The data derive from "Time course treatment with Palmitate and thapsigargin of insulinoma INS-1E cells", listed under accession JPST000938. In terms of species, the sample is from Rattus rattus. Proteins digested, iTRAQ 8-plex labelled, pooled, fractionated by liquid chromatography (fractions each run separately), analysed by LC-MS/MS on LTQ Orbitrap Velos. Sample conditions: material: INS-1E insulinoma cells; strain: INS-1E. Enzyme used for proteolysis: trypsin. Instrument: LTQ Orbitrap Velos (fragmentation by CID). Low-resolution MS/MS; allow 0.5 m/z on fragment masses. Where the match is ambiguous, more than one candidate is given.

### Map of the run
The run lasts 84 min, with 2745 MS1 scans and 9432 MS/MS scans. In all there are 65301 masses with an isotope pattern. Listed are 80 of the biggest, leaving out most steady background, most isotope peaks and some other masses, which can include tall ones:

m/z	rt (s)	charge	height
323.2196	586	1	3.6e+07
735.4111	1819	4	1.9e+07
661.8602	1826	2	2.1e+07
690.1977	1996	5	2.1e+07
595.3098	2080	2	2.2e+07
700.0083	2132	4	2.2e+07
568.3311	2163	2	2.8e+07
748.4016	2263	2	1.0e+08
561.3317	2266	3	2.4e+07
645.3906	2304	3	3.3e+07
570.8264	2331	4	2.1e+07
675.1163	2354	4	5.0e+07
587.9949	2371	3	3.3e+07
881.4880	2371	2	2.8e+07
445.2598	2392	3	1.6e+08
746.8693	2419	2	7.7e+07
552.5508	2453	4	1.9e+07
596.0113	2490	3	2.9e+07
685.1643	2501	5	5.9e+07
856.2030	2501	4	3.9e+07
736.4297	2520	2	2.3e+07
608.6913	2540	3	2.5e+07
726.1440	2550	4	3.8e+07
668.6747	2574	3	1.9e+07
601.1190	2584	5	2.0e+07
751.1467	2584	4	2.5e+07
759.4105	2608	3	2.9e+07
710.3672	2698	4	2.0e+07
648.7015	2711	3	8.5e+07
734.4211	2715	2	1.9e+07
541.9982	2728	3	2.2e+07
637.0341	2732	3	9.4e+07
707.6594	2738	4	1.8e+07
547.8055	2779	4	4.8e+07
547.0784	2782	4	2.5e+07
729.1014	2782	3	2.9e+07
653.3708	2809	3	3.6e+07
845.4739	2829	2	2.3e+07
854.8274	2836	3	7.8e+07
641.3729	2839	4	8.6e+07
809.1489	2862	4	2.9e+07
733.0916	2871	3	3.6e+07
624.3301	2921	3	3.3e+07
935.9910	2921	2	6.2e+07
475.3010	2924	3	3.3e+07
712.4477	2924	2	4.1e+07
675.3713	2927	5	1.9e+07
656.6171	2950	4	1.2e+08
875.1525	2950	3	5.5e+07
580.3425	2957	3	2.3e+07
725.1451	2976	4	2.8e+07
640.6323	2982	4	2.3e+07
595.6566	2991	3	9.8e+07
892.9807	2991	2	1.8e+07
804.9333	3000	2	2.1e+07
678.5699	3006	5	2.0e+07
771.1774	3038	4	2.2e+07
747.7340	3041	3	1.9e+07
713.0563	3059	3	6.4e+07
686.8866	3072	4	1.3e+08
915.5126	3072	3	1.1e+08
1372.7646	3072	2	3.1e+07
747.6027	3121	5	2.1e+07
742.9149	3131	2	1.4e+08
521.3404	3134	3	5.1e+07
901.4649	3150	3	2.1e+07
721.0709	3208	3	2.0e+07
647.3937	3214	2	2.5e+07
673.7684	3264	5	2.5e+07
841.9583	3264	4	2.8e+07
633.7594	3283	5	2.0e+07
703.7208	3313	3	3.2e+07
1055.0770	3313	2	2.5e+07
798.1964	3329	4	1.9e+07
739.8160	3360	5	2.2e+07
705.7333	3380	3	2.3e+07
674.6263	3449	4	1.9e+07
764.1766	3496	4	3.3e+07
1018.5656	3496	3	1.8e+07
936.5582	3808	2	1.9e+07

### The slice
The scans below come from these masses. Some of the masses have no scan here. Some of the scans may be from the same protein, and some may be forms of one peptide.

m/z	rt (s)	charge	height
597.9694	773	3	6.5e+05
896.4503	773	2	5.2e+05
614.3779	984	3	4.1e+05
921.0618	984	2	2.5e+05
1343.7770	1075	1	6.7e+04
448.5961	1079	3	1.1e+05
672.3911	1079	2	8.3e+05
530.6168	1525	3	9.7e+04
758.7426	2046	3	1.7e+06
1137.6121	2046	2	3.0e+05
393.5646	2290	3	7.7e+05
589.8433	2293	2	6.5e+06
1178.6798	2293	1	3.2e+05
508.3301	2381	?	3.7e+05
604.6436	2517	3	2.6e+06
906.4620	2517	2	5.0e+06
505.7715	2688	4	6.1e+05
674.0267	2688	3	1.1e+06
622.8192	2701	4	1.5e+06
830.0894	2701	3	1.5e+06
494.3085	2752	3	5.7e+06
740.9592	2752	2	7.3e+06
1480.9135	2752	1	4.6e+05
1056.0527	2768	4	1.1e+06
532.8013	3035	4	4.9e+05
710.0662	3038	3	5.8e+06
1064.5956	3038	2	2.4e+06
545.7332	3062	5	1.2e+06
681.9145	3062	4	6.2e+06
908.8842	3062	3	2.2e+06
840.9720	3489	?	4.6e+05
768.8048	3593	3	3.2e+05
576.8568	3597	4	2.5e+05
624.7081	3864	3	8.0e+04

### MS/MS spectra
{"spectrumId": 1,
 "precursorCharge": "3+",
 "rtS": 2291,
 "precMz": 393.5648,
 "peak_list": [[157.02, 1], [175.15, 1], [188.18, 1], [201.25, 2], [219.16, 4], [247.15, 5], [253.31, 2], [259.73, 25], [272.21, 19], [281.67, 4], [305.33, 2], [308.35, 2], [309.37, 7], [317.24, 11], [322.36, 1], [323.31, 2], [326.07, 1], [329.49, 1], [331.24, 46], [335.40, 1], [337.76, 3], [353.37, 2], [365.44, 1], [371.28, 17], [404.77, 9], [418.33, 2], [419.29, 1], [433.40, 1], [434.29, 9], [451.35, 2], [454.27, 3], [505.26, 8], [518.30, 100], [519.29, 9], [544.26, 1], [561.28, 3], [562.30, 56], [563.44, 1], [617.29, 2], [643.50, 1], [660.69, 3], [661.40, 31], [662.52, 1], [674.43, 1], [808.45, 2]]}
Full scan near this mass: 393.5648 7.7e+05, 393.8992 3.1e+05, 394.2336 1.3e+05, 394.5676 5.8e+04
Peaks accounted for:
| m/z | ion |
|---|---|
| 518.30 | y4 |
| 562.30 | b3 |
| 331.24 | b4^2 |
| 661.40 | b4 |
| 259.73 | y4^2 |
| 272.21 | y2 |
| 371.28 | y3 |
| 434.29 | b1 |
| 519.29 | y4 iso1 |
| 404.77 | b5^2 |
| 505.26 | b2 |
| 309.37 | y5^2 |
| 281.67 | b3^2 |
| 454.27 | b6^2 |
| 337.76 | y6^2 |
| 617.29 | y5 |
| 808.45 | b5 |
| 563.44 | b3 iso1 |
| 662.52 | b4 iso1 |
| 674.43 | y6 |
Assignment: (itraq8)-EAGVFVPR
Chance of being right: 99%
From: ATP-citrate synthase (Acly, P16638, Rattus norvegicus)

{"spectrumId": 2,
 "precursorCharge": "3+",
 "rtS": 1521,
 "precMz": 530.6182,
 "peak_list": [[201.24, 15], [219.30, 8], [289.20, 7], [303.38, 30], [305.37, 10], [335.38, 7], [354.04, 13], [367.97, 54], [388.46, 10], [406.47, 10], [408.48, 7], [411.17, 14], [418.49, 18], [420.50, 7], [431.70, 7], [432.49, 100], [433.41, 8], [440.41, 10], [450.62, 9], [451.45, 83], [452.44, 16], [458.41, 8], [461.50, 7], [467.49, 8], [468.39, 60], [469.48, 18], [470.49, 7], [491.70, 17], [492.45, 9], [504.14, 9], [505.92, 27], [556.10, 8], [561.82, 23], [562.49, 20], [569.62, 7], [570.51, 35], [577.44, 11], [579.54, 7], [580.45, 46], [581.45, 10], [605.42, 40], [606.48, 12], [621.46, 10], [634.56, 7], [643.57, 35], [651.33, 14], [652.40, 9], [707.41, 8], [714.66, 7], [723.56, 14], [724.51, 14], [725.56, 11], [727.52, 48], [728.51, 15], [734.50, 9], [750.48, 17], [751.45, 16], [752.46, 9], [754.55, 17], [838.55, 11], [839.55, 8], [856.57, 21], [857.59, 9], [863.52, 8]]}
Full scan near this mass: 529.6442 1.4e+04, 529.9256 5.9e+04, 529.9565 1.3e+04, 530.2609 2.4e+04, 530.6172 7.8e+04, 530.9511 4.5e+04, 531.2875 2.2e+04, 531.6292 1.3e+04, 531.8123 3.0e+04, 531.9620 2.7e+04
Peaks accounted for:
| m/z | ion |
|---|---|
| 432.49 | b4^2 |
| 451.45 | y1 |
| 468.39 | b1 |
| 367.97 | b3^2 |
| 727.52 | y3 |
| 580.45 | y2 |
| 605.42 | b2 |
| 570.51 | b6^2 |
| 303.38 | b2^2 |
| 505.92 | b5^2 |
| 856.57 | y4 |
| 469.48 | b1 iso1 |
| 452.44 | y1 iso1 |
| 728.51 | y3 iso1 |
| 606.48 | b2 iso1 |
| 577.44 | a2 |
| 581.45 | y2 iso1 |
| 440.41 | a1 |
| 857.59 | y4 iso1 |
| 734.50 | b3 |
| 863.52 | b4 |
Assignment: (itraq8)-YHEEFEK(itraq8)
Chance of being right: 99%
From: LIM and SH3 domain protein 1 (Lasp1, Q99MZ8, Rattus norvegicus)

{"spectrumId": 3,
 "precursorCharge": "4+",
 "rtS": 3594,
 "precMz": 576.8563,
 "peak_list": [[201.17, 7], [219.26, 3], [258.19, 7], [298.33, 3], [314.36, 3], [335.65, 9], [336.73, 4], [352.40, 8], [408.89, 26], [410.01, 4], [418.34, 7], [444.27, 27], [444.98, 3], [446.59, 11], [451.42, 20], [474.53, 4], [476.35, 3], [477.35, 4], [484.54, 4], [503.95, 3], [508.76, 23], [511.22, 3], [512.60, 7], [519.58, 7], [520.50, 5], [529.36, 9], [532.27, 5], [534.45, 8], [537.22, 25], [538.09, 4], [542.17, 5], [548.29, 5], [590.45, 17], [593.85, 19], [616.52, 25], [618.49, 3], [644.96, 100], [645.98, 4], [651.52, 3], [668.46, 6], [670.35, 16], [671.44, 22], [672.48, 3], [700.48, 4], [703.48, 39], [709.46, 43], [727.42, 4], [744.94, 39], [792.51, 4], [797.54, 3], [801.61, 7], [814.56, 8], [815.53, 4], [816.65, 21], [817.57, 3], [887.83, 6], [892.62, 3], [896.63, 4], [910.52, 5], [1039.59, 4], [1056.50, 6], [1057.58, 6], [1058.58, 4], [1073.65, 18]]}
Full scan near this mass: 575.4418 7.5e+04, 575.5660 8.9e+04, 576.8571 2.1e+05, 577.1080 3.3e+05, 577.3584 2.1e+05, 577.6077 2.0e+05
Peaks accounted for:
| m/z | ion |
|---|---|
| 644.96 | y9^2 |
| 709.46 | y10^2 |
| 744.94 | y11^2 |
| 703.48 | b4 |
| 408.89 | b5^2 |
| 616.52 | y8^2 |
| 537.22 | b8^2 |
| 816.65 | b5 |
| 451.42 | y1 |
| 593.85 | b9^2 |
| 1073.65 | b8 |
| 590.45 | b3 |
| 352.40 | b4^2 |
| 801.61 | y12^2 |
| 817.57 | b5 iso1 |
| 892.62 | y5 |
Assignment: (itraq8)-TIAIIAEGIPEALTRK(itraq8)
Chance of being right: 90%
Also possible: (itraq8)-TLAIIAEGIPEALTRK(itraq8) (5%)
The I/L forms fit the peaks equally well.
From: ATP-citrate synthase (Acly, P16638, Rattus norvegicus)

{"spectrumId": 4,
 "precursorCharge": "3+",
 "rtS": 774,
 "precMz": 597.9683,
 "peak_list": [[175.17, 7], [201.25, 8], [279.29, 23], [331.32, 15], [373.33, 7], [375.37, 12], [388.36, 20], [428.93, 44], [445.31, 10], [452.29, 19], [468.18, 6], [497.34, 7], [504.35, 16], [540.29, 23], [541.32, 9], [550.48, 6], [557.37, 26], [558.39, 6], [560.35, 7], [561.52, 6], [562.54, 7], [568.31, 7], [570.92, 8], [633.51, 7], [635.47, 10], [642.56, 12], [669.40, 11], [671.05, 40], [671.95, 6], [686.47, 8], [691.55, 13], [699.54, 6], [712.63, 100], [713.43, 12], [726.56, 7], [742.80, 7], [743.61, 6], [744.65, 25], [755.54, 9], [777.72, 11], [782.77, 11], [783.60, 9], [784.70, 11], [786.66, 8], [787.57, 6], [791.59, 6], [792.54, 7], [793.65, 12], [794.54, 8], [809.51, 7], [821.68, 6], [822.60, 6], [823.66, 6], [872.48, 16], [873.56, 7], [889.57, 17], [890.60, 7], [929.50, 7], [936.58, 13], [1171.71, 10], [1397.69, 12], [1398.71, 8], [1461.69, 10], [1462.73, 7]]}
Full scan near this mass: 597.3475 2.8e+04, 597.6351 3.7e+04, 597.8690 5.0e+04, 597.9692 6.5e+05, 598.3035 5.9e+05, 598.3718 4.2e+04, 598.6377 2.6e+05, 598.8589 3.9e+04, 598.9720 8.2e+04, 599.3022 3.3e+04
Peaks accounted for:
| m/z | ion |
|---|---|
| 428.93 | y7^2 |
| 671.05 | y13^2 |
| 557.37 | y4 |
| 279.29 | y4^2 |
| 540.29 | y4-17 |
| 452.29 | b1 |
| 331.32 | y2 |
| 936.58 | b7 |
| 642.56 | y12^2 |
| 669.40 | y5-17 |
| 1461.69 | b12 |
| 541.32 | y4-17 iso1 |
| 686.47 | y5 |
| 497.34 | b8^2 |
| 633.51 | y12-18^2 |
| 809.51 | b13^2 |
| 175.17 | y1 |
| 1462.73 | b12 iso1 |
| 558.39 | y4 iso1 |
| 550.48 | y10^2 |
Assignment: (itraq8)-M(ox)GPSGGEGIEPERR
Chance of being right: 99%
From: LIM and SH3 domain protein 1 (Lasp1, Q99MZ8, Rattus norvegicus)

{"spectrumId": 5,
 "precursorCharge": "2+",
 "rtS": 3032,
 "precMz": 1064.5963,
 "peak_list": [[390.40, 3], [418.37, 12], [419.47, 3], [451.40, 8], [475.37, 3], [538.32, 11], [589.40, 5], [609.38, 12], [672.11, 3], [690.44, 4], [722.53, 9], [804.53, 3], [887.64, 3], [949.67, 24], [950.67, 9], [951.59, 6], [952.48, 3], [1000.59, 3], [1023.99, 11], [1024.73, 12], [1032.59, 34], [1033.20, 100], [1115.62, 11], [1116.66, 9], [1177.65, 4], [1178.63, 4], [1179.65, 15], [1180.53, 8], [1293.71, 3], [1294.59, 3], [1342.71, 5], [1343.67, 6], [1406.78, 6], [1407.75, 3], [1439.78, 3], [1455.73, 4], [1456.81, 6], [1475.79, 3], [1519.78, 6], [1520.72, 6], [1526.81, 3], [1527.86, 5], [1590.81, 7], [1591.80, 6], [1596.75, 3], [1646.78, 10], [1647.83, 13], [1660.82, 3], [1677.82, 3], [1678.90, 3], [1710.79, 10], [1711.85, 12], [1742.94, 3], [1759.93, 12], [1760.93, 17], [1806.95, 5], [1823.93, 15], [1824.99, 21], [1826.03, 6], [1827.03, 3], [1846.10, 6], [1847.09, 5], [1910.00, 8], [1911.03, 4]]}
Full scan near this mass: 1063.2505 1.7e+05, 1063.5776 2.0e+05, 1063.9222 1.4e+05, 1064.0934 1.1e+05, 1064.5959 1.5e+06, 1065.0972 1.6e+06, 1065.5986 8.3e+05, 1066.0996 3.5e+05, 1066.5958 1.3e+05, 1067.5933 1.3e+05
Peaks accounted for:
| m/z | ion |
|---|---|
| 949.67 | y6 |
| 1179.65 | b9 |
| 418.37 | b1 |
| 1711.85 | y14 iso1 |
| 609.38 | y3 |
| 538.32 | y2 |
| 1710.79 | y14 |
| 722.53 | y4 |
| 950.67 | y6 iso1 |
| 1180.53 | b9 iso1 |
| 451.40 | y1 |
| 1590.81 | b13 |
| 1520.72 | b12 iso1 |
| 1406.78 | b11 |
| 1519.78 | b12 |
| 1591.80 | b13 iso1 |
| 589.40 | b3 |
| 690.44 | b4 |
| 1177.65 | y8 |
| 804.53 | b6 |
| 390.40 | a1 |
| 1678.90 | b14 iso1 |
| 1293.71 | b10 |
| 1677.82 | b14 |
| 475.37 | b2 |
| 1660.82 | b14-17 |
| 419.47 | b1 iso1 |
| 1407.75 | b11 iso1 |
Assignment: (itraq8)-IGNTGGM(ox)LDNILASK(itraq8)
Chance of being right: 99%
From: ATP-citrate synthase (Acly, P16638, Rattus norvegicus)

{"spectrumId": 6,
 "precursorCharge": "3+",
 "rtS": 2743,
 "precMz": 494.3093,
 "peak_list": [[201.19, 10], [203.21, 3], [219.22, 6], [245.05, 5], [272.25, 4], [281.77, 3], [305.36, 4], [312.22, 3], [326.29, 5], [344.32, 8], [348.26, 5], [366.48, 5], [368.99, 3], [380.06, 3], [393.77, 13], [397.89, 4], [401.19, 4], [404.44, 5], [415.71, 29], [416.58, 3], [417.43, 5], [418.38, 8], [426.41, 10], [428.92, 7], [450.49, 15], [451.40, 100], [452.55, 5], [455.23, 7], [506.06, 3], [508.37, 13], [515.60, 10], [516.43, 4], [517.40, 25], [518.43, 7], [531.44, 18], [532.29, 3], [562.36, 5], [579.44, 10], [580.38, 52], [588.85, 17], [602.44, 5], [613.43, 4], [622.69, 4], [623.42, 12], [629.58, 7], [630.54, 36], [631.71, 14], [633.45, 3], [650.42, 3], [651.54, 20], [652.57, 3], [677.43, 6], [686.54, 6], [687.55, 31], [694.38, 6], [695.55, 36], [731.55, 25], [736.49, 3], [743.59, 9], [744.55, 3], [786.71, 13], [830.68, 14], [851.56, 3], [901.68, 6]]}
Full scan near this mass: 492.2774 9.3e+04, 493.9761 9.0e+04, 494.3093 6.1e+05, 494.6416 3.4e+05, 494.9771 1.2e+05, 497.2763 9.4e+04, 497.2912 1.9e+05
Peaks accounted for:
| m/z | ion |
|---|---|
| 451.40 | y1 |
| 580.38 | y2 |
| 695.55 | y3 |
| 630.54 | b3 |
| 687.55 | b4 |
| 531.44 | b2 |
| 631.71 | b3 iso1 |
| 393.77 | b5^2 |
| 786.71 | b5 |
| 426.41 | y5^2 |
| 344.32 | b4^2 |
| 418.38 | b1 |
| 901.68 | b6 |
| 677.43 | y3-18 |
| 452.55 | y1 iso1 |
| 397.89 | y4^2 |
| 851.56 | y5 |
| 532.29 | b2 iso1 |
Assignment: (itraq8)-LLVGVDEK(itraq8)
Chance of being right: 99%
From: ATP-citrate synthase (Acly, P16638, Rattus norvegicus)

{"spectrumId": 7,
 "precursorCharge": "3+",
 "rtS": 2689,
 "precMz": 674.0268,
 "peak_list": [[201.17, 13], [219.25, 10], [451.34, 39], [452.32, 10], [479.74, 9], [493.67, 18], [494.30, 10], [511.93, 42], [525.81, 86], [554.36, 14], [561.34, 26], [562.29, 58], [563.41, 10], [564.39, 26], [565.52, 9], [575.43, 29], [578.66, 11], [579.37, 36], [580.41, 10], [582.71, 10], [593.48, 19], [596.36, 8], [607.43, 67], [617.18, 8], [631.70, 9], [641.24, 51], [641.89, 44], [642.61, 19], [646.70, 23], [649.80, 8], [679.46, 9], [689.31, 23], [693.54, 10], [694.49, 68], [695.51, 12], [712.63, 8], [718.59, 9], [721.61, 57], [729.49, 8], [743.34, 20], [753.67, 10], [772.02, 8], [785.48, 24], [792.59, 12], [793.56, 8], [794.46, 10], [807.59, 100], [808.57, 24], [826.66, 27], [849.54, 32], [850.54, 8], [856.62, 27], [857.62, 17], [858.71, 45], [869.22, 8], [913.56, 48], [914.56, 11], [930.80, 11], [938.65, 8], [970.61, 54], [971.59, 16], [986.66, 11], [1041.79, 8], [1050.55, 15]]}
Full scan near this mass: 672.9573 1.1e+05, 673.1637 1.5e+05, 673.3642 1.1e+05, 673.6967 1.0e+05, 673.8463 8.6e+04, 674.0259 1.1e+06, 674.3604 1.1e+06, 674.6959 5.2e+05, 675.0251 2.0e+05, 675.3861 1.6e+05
Peaks accounted for:
| m/z | ion |
|---|---|
| 807.59 | y4 |
| 525.81 | b7^2 |
| 694.49 | y3 |
| 607.43 | b8^2 |
| 721.61 | b10^2 |
| 970.61 | y5 |
| 913.56 | b6 |
| 451.34 | y1 |
| 579.37 | y2 |
| 856.62 | b5 |
| 808.57 | y4 iso1 |
| 785.48 | b11^2 |
| 743.34 | b4 |
| 857.62 | b5 iso1 |
| 971.59 | y5 iso1 |
| 1050.55 | b7 |
| 554.36 | y6^2 |
| 695.51 | y3 iso1 |
| 914.56 | b6 iso1 |
| 452.32 | y1 iso1 |
| 580.41 | y2 iso1 |
| 596.36 | b3 |
Assignment: (itraq8)-SM(ox)GFIGHYLDQK(itraq8)
Chance of being right: 99%
From: ATP-citrate synthase (Acly, P16638, Rattus norvegicus)

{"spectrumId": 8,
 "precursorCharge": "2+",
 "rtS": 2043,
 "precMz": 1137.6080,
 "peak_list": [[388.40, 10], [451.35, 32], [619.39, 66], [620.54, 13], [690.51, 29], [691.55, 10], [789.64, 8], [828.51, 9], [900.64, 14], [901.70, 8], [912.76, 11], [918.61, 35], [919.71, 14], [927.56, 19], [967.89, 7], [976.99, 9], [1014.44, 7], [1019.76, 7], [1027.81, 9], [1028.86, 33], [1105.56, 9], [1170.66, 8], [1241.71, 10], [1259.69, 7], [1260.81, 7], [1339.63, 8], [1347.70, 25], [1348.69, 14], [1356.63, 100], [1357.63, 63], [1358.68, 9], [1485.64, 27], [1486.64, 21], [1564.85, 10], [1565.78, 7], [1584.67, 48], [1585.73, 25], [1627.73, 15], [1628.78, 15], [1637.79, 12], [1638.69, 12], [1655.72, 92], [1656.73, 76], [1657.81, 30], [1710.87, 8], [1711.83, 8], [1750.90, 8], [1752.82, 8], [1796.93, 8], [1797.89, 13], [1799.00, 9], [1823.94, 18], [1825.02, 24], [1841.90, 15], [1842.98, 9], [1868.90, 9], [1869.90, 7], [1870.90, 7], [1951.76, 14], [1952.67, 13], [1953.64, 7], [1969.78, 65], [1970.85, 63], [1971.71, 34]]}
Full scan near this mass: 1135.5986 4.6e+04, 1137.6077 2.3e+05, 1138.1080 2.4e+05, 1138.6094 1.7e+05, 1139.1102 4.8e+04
Peaks accounted for:
| m/z | ion |
|---|---|
| 1356.63 | b10 |
| 1655.72 | b13 |
| 1656.73 | b13 iso1 |
| 619.39 | y3 |
| 1357.63 | b10 iso1 |
| 1584.67 | b12 |
| 918.61 | y6 |
| 451.35 | y1 |
| 690.51 | y4 |
| 1485.64 | b11 |
| 1585.73 | b12 iso1 |
| 1347.70 | y10 |
| 1825.02 | b15 iso1 |
| 1486.64 | b11 iso1 |
| 927.56 | b6 |
| 1823.94 | b15 |
| 1627.73 | a13 |
| 900.64 | y6-18 |
| 1348.69 | y10 iso1 |
| 919.71 | y6 iso1 |
| 620.54 | y3 iso1 |
| 1797.89 | y14 |
| 1637.79 | b13-18 |
| 1638.69 | b13-18 iso1 |
| 912.76 | b15^2 |
| 691.55 | y4 iso1 |
| 1241.71 | b9 |
| 1868.90 | y15 |
| 828.51 | b13^2 |
| 1799.00 | y14 iso1 |
| 1339.63 | b10-17 |
| 1710.87 | y13 |
| 901.70 | y6-18 iso1 |
| 1752.82 | b14 |
| 1170.66 | b8 |
| 1711.83 | y13 iso1 |
| 789.64 | y5 |
| 1260.81 | y9 |
| 1869.90 | y15 iso1 |
| 1014.44 | b7 |
Assignment: (itraq8)-TASFSESRADEVAPAK(itraq8)
Chance of being right: 99%
From: ATP-citrate synthase (Acly, P16638, Rattus norvegicus)

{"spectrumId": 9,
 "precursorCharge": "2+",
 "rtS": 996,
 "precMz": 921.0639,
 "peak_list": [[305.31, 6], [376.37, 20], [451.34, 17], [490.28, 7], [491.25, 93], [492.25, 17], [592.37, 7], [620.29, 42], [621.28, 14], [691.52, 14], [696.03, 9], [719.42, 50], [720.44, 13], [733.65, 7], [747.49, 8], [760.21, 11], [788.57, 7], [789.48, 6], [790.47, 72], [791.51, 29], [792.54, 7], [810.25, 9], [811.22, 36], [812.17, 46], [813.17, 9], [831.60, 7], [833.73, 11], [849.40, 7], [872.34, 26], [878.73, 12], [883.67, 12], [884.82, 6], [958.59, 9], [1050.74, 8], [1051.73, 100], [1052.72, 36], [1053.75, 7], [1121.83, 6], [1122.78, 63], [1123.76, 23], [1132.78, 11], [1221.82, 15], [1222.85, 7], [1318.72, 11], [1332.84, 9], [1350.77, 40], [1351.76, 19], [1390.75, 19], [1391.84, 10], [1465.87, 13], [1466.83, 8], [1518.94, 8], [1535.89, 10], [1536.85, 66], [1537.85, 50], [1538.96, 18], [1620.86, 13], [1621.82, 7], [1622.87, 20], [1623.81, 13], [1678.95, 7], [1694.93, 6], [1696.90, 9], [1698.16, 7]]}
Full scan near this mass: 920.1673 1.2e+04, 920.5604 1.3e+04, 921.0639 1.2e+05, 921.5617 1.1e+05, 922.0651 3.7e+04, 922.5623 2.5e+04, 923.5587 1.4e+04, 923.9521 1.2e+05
Peaks accounted for:
| m/z | ion |
|---|---|
| 1051.73 | y4 |
| 491.25 | b2 |
| 790.47 | b5 |
| 1122.78 | y5 |
| 719.42 | b4 |
| 620.29 | b3 |
| 1350.77 | y7 |
| 1052.72 | y4 iso1 |
| 791.51 | b5 iso1 |
| 1123.76 | y5 iso1 |
| 376.37 | b1 |
| 1351.76 | y7 iso1 |
| 1390.75 | b8 |
| 451.34 | y1 |
| 492.25 | b2 iso1 |
| 1221.82 | y6 |
| 621.28 | b3 iso1 |
| 720.44 | b4 iso1 |
| 1465.87 | y8 |
| 883.67 | y2 |
| 1391.84 | b8 iso1 |
| 1332.84 | y7-18 |
| 958.59 | b7 |
| 696.03 | b8^2 |
| 1466.83 | y8 iso1 |
| 592.37 | a3 |
| 1222.85 | y6 iso1 |
| 733.65 | y8^2 |
| 884.82 | y2 iso1 |
Assignment: (itraq8)-ADEVAPAK(itraq8)K(itraq8)
Chance of being right: 99%
From: ATP-citrate synthase (Acly, P16638, Rattus norvegicus)

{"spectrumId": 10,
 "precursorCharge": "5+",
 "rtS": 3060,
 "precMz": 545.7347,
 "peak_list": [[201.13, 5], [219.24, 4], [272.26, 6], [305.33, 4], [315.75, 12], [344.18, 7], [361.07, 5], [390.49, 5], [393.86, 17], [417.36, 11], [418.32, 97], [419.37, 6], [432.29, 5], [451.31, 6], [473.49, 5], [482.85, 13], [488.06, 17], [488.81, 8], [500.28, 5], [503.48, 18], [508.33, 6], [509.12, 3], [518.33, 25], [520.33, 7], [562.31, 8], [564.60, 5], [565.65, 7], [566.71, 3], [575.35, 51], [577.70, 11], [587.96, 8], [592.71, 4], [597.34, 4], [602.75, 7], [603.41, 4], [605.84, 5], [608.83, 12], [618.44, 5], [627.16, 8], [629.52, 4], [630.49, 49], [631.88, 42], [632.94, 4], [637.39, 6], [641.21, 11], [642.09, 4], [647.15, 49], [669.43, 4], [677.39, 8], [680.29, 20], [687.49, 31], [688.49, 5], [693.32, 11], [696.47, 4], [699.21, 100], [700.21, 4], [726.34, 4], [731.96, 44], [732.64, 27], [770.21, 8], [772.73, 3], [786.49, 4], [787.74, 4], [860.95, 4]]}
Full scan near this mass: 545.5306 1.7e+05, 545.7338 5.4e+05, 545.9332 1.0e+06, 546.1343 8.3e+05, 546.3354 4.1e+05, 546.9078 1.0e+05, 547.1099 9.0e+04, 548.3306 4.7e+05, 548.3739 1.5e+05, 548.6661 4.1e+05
Compared with scan 6, this peptide measures about 1243.73 Da heavier. The peaks in common include scan 6's b1, b3, b4, b5 and b5^2.
Peaks accounted for:
| m/z | ion |
|---|---|
| 699.21 | y13^3 |
| 418.32 | b1 |
| 575.35 | y7^2 |
| 647.15 | y11^3 |
| 630.49 | b3 |
| 731.96 | b8^2 |
| 631.88 | y8^2 |
| 687.49 | b4 |
| 518.33 | y6^2 |
| 680.29 | y12^3 |
| 503.48 | a2 |
| 393.86 | b5^2 |
| 482.85 | y5^2 |
| 315.75 | b3^2 |
| 608.83 | y10^3 |
| 419.37 | b1 iso1 |
| 688.49 | b4 iso1 |
| 786.49 | b5 |
Assignment: (itraq8)-LLVGVDEK(itraq8)LNAEDIK(itraq8)R
Chance of being right: 99%
From: ATP-citrate synthase (Acly, P16638, Rattus norvegicus)

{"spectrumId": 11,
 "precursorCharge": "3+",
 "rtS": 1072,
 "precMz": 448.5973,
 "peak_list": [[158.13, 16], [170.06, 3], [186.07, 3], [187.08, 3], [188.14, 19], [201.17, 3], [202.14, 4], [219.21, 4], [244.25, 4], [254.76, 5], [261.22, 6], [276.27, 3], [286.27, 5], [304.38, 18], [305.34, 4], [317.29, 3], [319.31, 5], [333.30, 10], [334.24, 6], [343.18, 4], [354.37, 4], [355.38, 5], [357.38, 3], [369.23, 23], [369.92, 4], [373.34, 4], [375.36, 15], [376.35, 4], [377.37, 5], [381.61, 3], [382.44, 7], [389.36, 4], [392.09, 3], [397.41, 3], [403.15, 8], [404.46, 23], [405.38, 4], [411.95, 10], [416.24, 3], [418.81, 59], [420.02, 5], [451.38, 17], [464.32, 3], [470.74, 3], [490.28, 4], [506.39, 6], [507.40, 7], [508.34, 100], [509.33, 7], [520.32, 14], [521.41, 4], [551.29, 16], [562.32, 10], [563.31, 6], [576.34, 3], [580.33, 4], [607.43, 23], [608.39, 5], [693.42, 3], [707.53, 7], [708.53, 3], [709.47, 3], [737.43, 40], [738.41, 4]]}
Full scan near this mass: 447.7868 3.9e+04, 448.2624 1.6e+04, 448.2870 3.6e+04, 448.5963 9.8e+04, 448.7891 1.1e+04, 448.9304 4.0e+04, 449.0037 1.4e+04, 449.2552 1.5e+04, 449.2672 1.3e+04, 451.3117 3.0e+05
Peaks accounted for:
| m/z | ion |
|---|---|
| 508.34 | y2 |
| 418.81 | b5^2 |
| 737.43 | b4 |
| 607.43 | y3 |
| 304.38 | y3^2 |
| 451.38 | y1 |
| 551.29 | b2 |
| 509.33 | y2 iso1 |
| 738.41 | b4 iso1 |
| 580.33 | a3 |
| 470.74 | y6^2 |
Assignment: (itraq8)-VM(ox)GEVGK(itraq8)
Chance of being right: 99%
From: ATP-citrate synthase (Acly, P16638, Rattus norvegicus)

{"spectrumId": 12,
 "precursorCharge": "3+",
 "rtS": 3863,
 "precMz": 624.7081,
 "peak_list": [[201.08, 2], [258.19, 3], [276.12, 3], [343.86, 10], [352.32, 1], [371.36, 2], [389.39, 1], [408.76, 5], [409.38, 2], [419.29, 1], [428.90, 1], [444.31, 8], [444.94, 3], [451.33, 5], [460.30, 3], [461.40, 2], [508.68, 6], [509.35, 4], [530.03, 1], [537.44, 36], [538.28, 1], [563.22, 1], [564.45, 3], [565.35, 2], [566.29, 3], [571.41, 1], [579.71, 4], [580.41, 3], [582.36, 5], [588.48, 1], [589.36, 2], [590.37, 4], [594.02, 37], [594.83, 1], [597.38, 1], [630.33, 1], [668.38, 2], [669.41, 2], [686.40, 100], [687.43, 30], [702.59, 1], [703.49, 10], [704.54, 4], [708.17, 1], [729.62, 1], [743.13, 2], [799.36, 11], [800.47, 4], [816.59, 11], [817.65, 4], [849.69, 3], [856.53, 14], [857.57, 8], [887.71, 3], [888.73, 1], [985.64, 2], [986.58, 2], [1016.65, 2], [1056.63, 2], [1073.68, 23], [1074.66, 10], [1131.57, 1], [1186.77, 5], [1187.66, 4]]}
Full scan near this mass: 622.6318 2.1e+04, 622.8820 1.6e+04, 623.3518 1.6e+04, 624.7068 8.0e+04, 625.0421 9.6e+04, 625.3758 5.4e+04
Relative to scan 3, this peptide measures about 432.29 Da lighter. Shared peaks include scan 3's b3, b4, b5, b8, b8^2 and b9^2. Shifted by that mass: that scan's y5 to 460.30 (y4 here).
Peaks accounted for:
| m/z | ion |
|---|---|
| 686.40 | y6 |
| 594.02 | b9^2 |
| 537.44 | b8^2 |
| 687.43 | y6 iso1 |
| 1073.68 | b8 |
| 856.53 | y8 |
| 799.36 | y7 or b13^2 |
| 816.59 | b5 |
| 1074.66 | b8 iso1 |
| 343.86 | y6^2 |
| 703.49 | b4 |
| 857.57 | y8 iso1 |
| 444.31 | b6^2 |
| 1186.77 | b9 |
| 590.37 | b3 |
| 1187.66 | b9 iso1 |
| 817.65 | b5 iso1 |
| 704.54 | b4 iso1 |
| 887.71 | b6 |
| 460.30 | y4 |
| 849.69 | b14^2 |
| 258.19 | y2-18 |
| 276.12 | y2 |
| 589.36 | y5 |
| 985.64 | y9 |
| 371.36 | y3-18 |
| 1056.63 | y10 |
| 1016.65 | b7 |
| 888.73 | b6 iso1 |
Assignment: (itraq8)-TIAIIAEGIPEALTR
Chance of being right: 90%
Also possible: (itraq8)-TLAIIAEGIPEALTR (5%)
The I/L forms fit the peaks equally well.
From: ATP-citrate synthase (Acly, P16638, Rattus norvegicus)

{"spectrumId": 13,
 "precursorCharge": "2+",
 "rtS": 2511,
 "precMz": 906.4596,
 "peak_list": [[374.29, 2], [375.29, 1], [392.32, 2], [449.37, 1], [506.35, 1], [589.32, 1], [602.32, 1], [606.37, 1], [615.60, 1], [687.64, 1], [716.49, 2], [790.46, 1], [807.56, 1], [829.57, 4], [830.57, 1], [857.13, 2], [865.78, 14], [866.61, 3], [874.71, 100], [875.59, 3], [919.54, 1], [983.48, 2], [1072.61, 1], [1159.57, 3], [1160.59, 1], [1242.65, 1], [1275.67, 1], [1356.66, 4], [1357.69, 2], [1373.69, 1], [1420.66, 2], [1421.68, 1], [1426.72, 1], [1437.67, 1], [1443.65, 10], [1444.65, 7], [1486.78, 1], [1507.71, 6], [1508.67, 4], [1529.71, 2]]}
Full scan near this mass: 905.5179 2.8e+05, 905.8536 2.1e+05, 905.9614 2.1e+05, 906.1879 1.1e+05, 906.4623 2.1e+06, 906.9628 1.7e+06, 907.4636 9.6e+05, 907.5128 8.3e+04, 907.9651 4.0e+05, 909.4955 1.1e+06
Peaks accounted for:
| m/z | ion |
|---|---|
| 829.57 | y7 |
| 1159.57 | y10 |
| 716.49 | y6 |
| 983.48 | b7 |
| 830.57 | y7 iso1 |
| 1160.59 | y10 iso1 |
Assignment: (itraq8)-SGGM(ox)SNELNNIISR
Chance of being right: 90%
From: ATP-citrate synthase (Acly, P16638, Rattus norvegicus)

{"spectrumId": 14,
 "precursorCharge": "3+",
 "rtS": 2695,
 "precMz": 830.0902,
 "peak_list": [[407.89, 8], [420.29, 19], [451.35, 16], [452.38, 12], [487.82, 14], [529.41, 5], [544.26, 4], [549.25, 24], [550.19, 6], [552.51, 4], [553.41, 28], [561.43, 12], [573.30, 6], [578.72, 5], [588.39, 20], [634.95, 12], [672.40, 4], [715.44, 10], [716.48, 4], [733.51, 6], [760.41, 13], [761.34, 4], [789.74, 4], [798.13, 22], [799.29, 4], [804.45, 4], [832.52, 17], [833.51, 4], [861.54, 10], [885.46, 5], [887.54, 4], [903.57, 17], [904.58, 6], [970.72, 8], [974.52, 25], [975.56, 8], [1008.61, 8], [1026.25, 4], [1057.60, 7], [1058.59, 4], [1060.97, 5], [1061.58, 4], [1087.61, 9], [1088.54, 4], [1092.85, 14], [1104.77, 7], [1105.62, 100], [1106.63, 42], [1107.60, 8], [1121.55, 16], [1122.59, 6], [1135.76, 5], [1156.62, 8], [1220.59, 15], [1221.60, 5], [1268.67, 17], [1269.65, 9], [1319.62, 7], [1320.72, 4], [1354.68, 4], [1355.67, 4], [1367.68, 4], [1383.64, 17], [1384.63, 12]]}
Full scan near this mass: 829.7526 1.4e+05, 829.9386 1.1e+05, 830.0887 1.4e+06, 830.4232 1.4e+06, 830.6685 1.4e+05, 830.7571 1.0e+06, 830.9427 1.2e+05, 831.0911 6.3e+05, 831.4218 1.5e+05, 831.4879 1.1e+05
Peaks accounted for:
| m/z | ion |
|---|---|
| 1105.62 | y7 |
| 1106.63 | y7 iso1 |
| 974.52 | b7 |
| 549.25 | b2 |
| 588.39 | y2 |
| 420.29 | b1 |
| 903.57 | b6 |
| 1268.67 | y8 |
| 1383.64 | b10 |
| 832.52 | b5 |
| 451.35 | y1 |
| 1121.55 | b8 |
| 1220.59 | b9 |
| 487.82 | b7^2 |
| 760.41 | y4 |
| 561.43 | b8^2 |
| 634.95 | y8^2 |
| 1384.63 | b10 iso1 |
| 861.54 | y5 |
| 715.44 | b4-18 |
| 1269.65 | y8 iso1 |
| 1087.61 | y7-18 |
| 1008.61 | y6 |
| 975.56 | b7 iso1 |
| 970.72 | y15^2 |
| 1122.59 | b8 iso1 |
| 550.19 | b2 iso1 |
| 904.58 | b6 iso1 |
| 733.51 | b4 |
| 1221.60 | b9 iso1 |
| 885.46 | b6-18 |
| 833.51 | b5 iso1 |
| 716.48 | b4-18 iso1 |
| 761.34 | y4 iso1 |
| 804.45 | a5 |
| 1367.68 | y9 |
Assignment: (itraq8)-DEPSVAAM(ox)VYPFTGDHK(itraq8)
Chance of being right: 99%
From: ATP-citrate synthase (Acly, P16638, Rattus norvegicus)

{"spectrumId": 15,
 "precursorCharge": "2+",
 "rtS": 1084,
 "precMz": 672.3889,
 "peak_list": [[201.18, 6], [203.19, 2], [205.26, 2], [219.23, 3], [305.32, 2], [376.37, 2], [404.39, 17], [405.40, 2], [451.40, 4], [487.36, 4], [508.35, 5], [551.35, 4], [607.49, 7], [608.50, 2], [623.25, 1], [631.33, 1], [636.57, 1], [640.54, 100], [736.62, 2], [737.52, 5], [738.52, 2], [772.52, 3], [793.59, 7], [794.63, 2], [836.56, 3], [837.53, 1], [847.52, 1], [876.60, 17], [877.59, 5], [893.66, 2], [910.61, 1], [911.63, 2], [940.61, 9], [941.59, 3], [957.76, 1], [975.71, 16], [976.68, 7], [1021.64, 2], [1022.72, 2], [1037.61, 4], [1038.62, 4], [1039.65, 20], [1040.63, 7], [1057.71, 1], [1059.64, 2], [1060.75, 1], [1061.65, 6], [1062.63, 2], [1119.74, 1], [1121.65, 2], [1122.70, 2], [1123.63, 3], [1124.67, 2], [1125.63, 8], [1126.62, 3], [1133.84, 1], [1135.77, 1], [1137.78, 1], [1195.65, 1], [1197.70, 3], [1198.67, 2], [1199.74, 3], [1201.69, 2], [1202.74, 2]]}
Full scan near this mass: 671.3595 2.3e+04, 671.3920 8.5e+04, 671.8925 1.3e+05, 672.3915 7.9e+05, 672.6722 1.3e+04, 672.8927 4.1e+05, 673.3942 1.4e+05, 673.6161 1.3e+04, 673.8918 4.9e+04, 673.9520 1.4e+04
Same neutral mass as scan 11, in a different charge state and at about the same time. Shared peaks include that scan's b2, b4, y1, y2 and y3.
Peaks accounted for:
| m/z | ion |
|---|---|
| 876.60 | b6-17 |
| 404.39 | b1 |
| 940.61 | y6 |
| 793.59 | y5 |
| 607.49 | y3 |
| 508.35 | y2 |
| 877.59 | b6-17 iso1 |
| 737.52 | b4 |
| 451.40 | y1 |
| 551.35 | b2 |
| 836.56 | b5 |
| 941.59 | y6 iso1 |
| 794.63 | y5 iso1 |
| 405.40 | b1 iso1 |
| 738.52 | b4 iso1 |
| 837.53 | b5 iso1 |
Assignment: (itraq8)-VM(ox)GEVGK(itraq8)
Chance of being right: 90%
From: ATP-citrate synthase (Acly, P16638, Rattus norvegicus)

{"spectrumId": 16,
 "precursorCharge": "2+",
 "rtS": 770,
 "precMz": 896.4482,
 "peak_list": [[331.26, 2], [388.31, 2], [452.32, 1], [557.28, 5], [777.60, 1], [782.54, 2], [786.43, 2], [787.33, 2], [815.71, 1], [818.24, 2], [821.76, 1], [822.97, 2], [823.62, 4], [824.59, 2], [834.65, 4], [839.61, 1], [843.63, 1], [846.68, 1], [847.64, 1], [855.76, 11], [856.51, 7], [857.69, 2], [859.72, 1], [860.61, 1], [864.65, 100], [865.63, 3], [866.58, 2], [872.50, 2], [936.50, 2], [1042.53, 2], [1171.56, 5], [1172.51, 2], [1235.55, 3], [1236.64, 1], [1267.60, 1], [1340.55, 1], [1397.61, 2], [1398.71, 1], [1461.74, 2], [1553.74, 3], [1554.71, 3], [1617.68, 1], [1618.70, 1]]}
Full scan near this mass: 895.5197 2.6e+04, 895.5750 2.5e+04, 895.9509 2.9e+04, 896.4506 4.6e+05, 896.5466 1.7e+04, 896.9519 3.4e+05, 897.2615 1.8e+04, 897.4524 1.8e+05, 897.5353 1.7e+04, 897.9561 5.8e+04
The same neutral mass as scan 4, at another charge and at about the same time. The peaks in common include that scan's b1, b7, b12, y2 and y4.
Peaks accounted for:
| m/z | ion |
|---|---|
| 557.28 | y4 |
| 1235.55 | b10 |
| 331.26 | y2 |
| 936.50 | b7 |
| 1461.74 | b12 |
| 1236.64 | b10 iso1 |
| 452.32 | b1 |
Assignment: (itraq8)-M(ox)GPSGGEGIEPERR
Chance of being right: 90%
From: LIM and SH3 domain protein 1 (Lasp1, Q99MZ8, Rattus norvegicus)

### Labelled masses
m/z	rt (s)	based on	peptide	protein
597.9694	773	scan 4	(itraq8)-M(ox)GPSGGEGIEPERR	Lasp1
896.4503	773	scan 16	(itraq8)-M(ox)GPSGGEGIEPERR	Lasp1
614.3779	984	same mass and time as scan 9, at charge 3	(itraq8)-ADEVAPAK(itraq8)K(itraq8)	Acly
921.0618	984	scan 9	(itraq8)-ADEVAPAK(itraq8)K(itraq8)	Acly
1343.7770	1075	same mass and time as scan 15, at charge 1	(itraq8)-VM(ox)GEVGK(itraq8)	Acly
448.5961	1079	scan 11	(itraq8)-VM(ox)GEVGK(itraq8)	Acly
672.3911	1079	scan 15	(itraq8)-VM(ox)GEVGK(itraq8)	Acly
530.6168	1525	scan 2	(itraq8)-YHEEFEK(itraq8)	Lasp1
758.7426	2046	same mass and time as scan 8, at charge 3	(itraq8)-TASFSESRADEVAPAK(itraq8)	Acly
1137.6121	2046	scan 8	(itraq8)-TASFSESRADEVAPAK(itraq8)	Acly
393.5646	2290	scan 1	(itraq8)-EAGVFVPR	Acly
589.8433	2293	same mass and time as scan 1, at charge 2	(itraq8)-EAGVFVPR	Acly
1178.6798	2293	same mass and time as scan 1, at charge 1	(itraq8)-EAGVFVPR	Acly
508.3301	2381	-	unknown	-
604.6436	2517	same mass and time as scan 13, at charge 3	(itraq8)-SGGM(ox)SNELNNIISR	Acly
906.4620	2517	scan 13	(itraq8)-SGGM(ox)SNELNNIISR	Acly
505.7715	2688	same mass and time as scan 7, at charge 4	(itraq8)-SM(ox)GFIGHYLDQK(itraq8)	Acly
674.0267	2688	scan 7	(itraq8)-SM(ox)GFIGHYLDQK(itraq8)	Acly
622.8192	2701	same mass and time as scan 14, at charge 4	(itraq8)-DEPSVAAM(ox)VYPFTGDHK(itraq8)	Acly
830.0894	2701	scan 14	(itraq8)-DEPSVAAM(ox)VYPFTGDHK(itraq8)	Acly
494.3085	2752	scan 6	(itraq8)-LLVGVDEK(itraq8)	Acly
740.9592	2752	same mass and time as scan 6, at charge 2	(itraq8)-LLVGVDEK(itraq8)	Acly
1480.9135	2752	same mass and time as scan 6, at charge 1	(itraq8)-LLVGVDEK(itraq8)	Acly
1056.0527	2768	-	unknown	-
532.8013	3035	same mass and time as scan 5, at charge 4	(itraq8)-IGNTGGM(ox)LDNILASK(itraq8)	Acly
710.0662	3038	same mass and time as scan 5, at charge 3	(itraq8)-IGNTGGM(ox)LDNILASK(itraq8)	Acly
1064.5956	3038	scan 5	(itraq8)-IGNTGGM(ox)LDNILASK(itraq8)	Acly
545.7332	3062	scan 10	(itraq8)-LLVGVDEK(itraq8)LNAEDIK(itraq8)R	Acly
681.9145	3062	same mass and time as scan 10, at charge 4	(itraq8)-LLVGVDEK(itraq8)LNAEDIK(itraq8)R	Acly
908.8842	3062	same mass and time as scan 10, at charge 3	(itraq8)-LLVGVDEK(itraq8)LNAEDIK(itraq8)R	Acly
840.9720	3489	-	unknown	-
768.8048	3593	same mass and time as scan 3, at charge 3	(itraq8)-TIAIIAEGIPEALTRK(itraq8)	Acly
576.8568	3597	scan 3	(itraq8)-TIAIIAEGIPEALTRK(itraq8)	Acly
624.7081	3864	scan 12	(itraq8)-TIAIIAEGIPEALTR	Acly

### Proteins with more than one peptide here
- Scans 1, 3, 5, 6, 7, 8, 9, 10, 11, 12, 13, 14 and 15: 12 peptides of ATP-citrate synthase (Acly, P16638, Rattus norvegicus). These scans cover residues 152-167, 390-396, 452-468, 521-537, 592-607, 635-649, 662-675, 780-787 and 1065-1076 of its 1100 residues.
- Scans 2, 4 and 16: 2 peptides of LIM and SH3 domain protein 1 (Lasp1, Q99MZ8, Rattus norvegicus). These scans cover residues 122-128 and 131-144 of its 263 residues.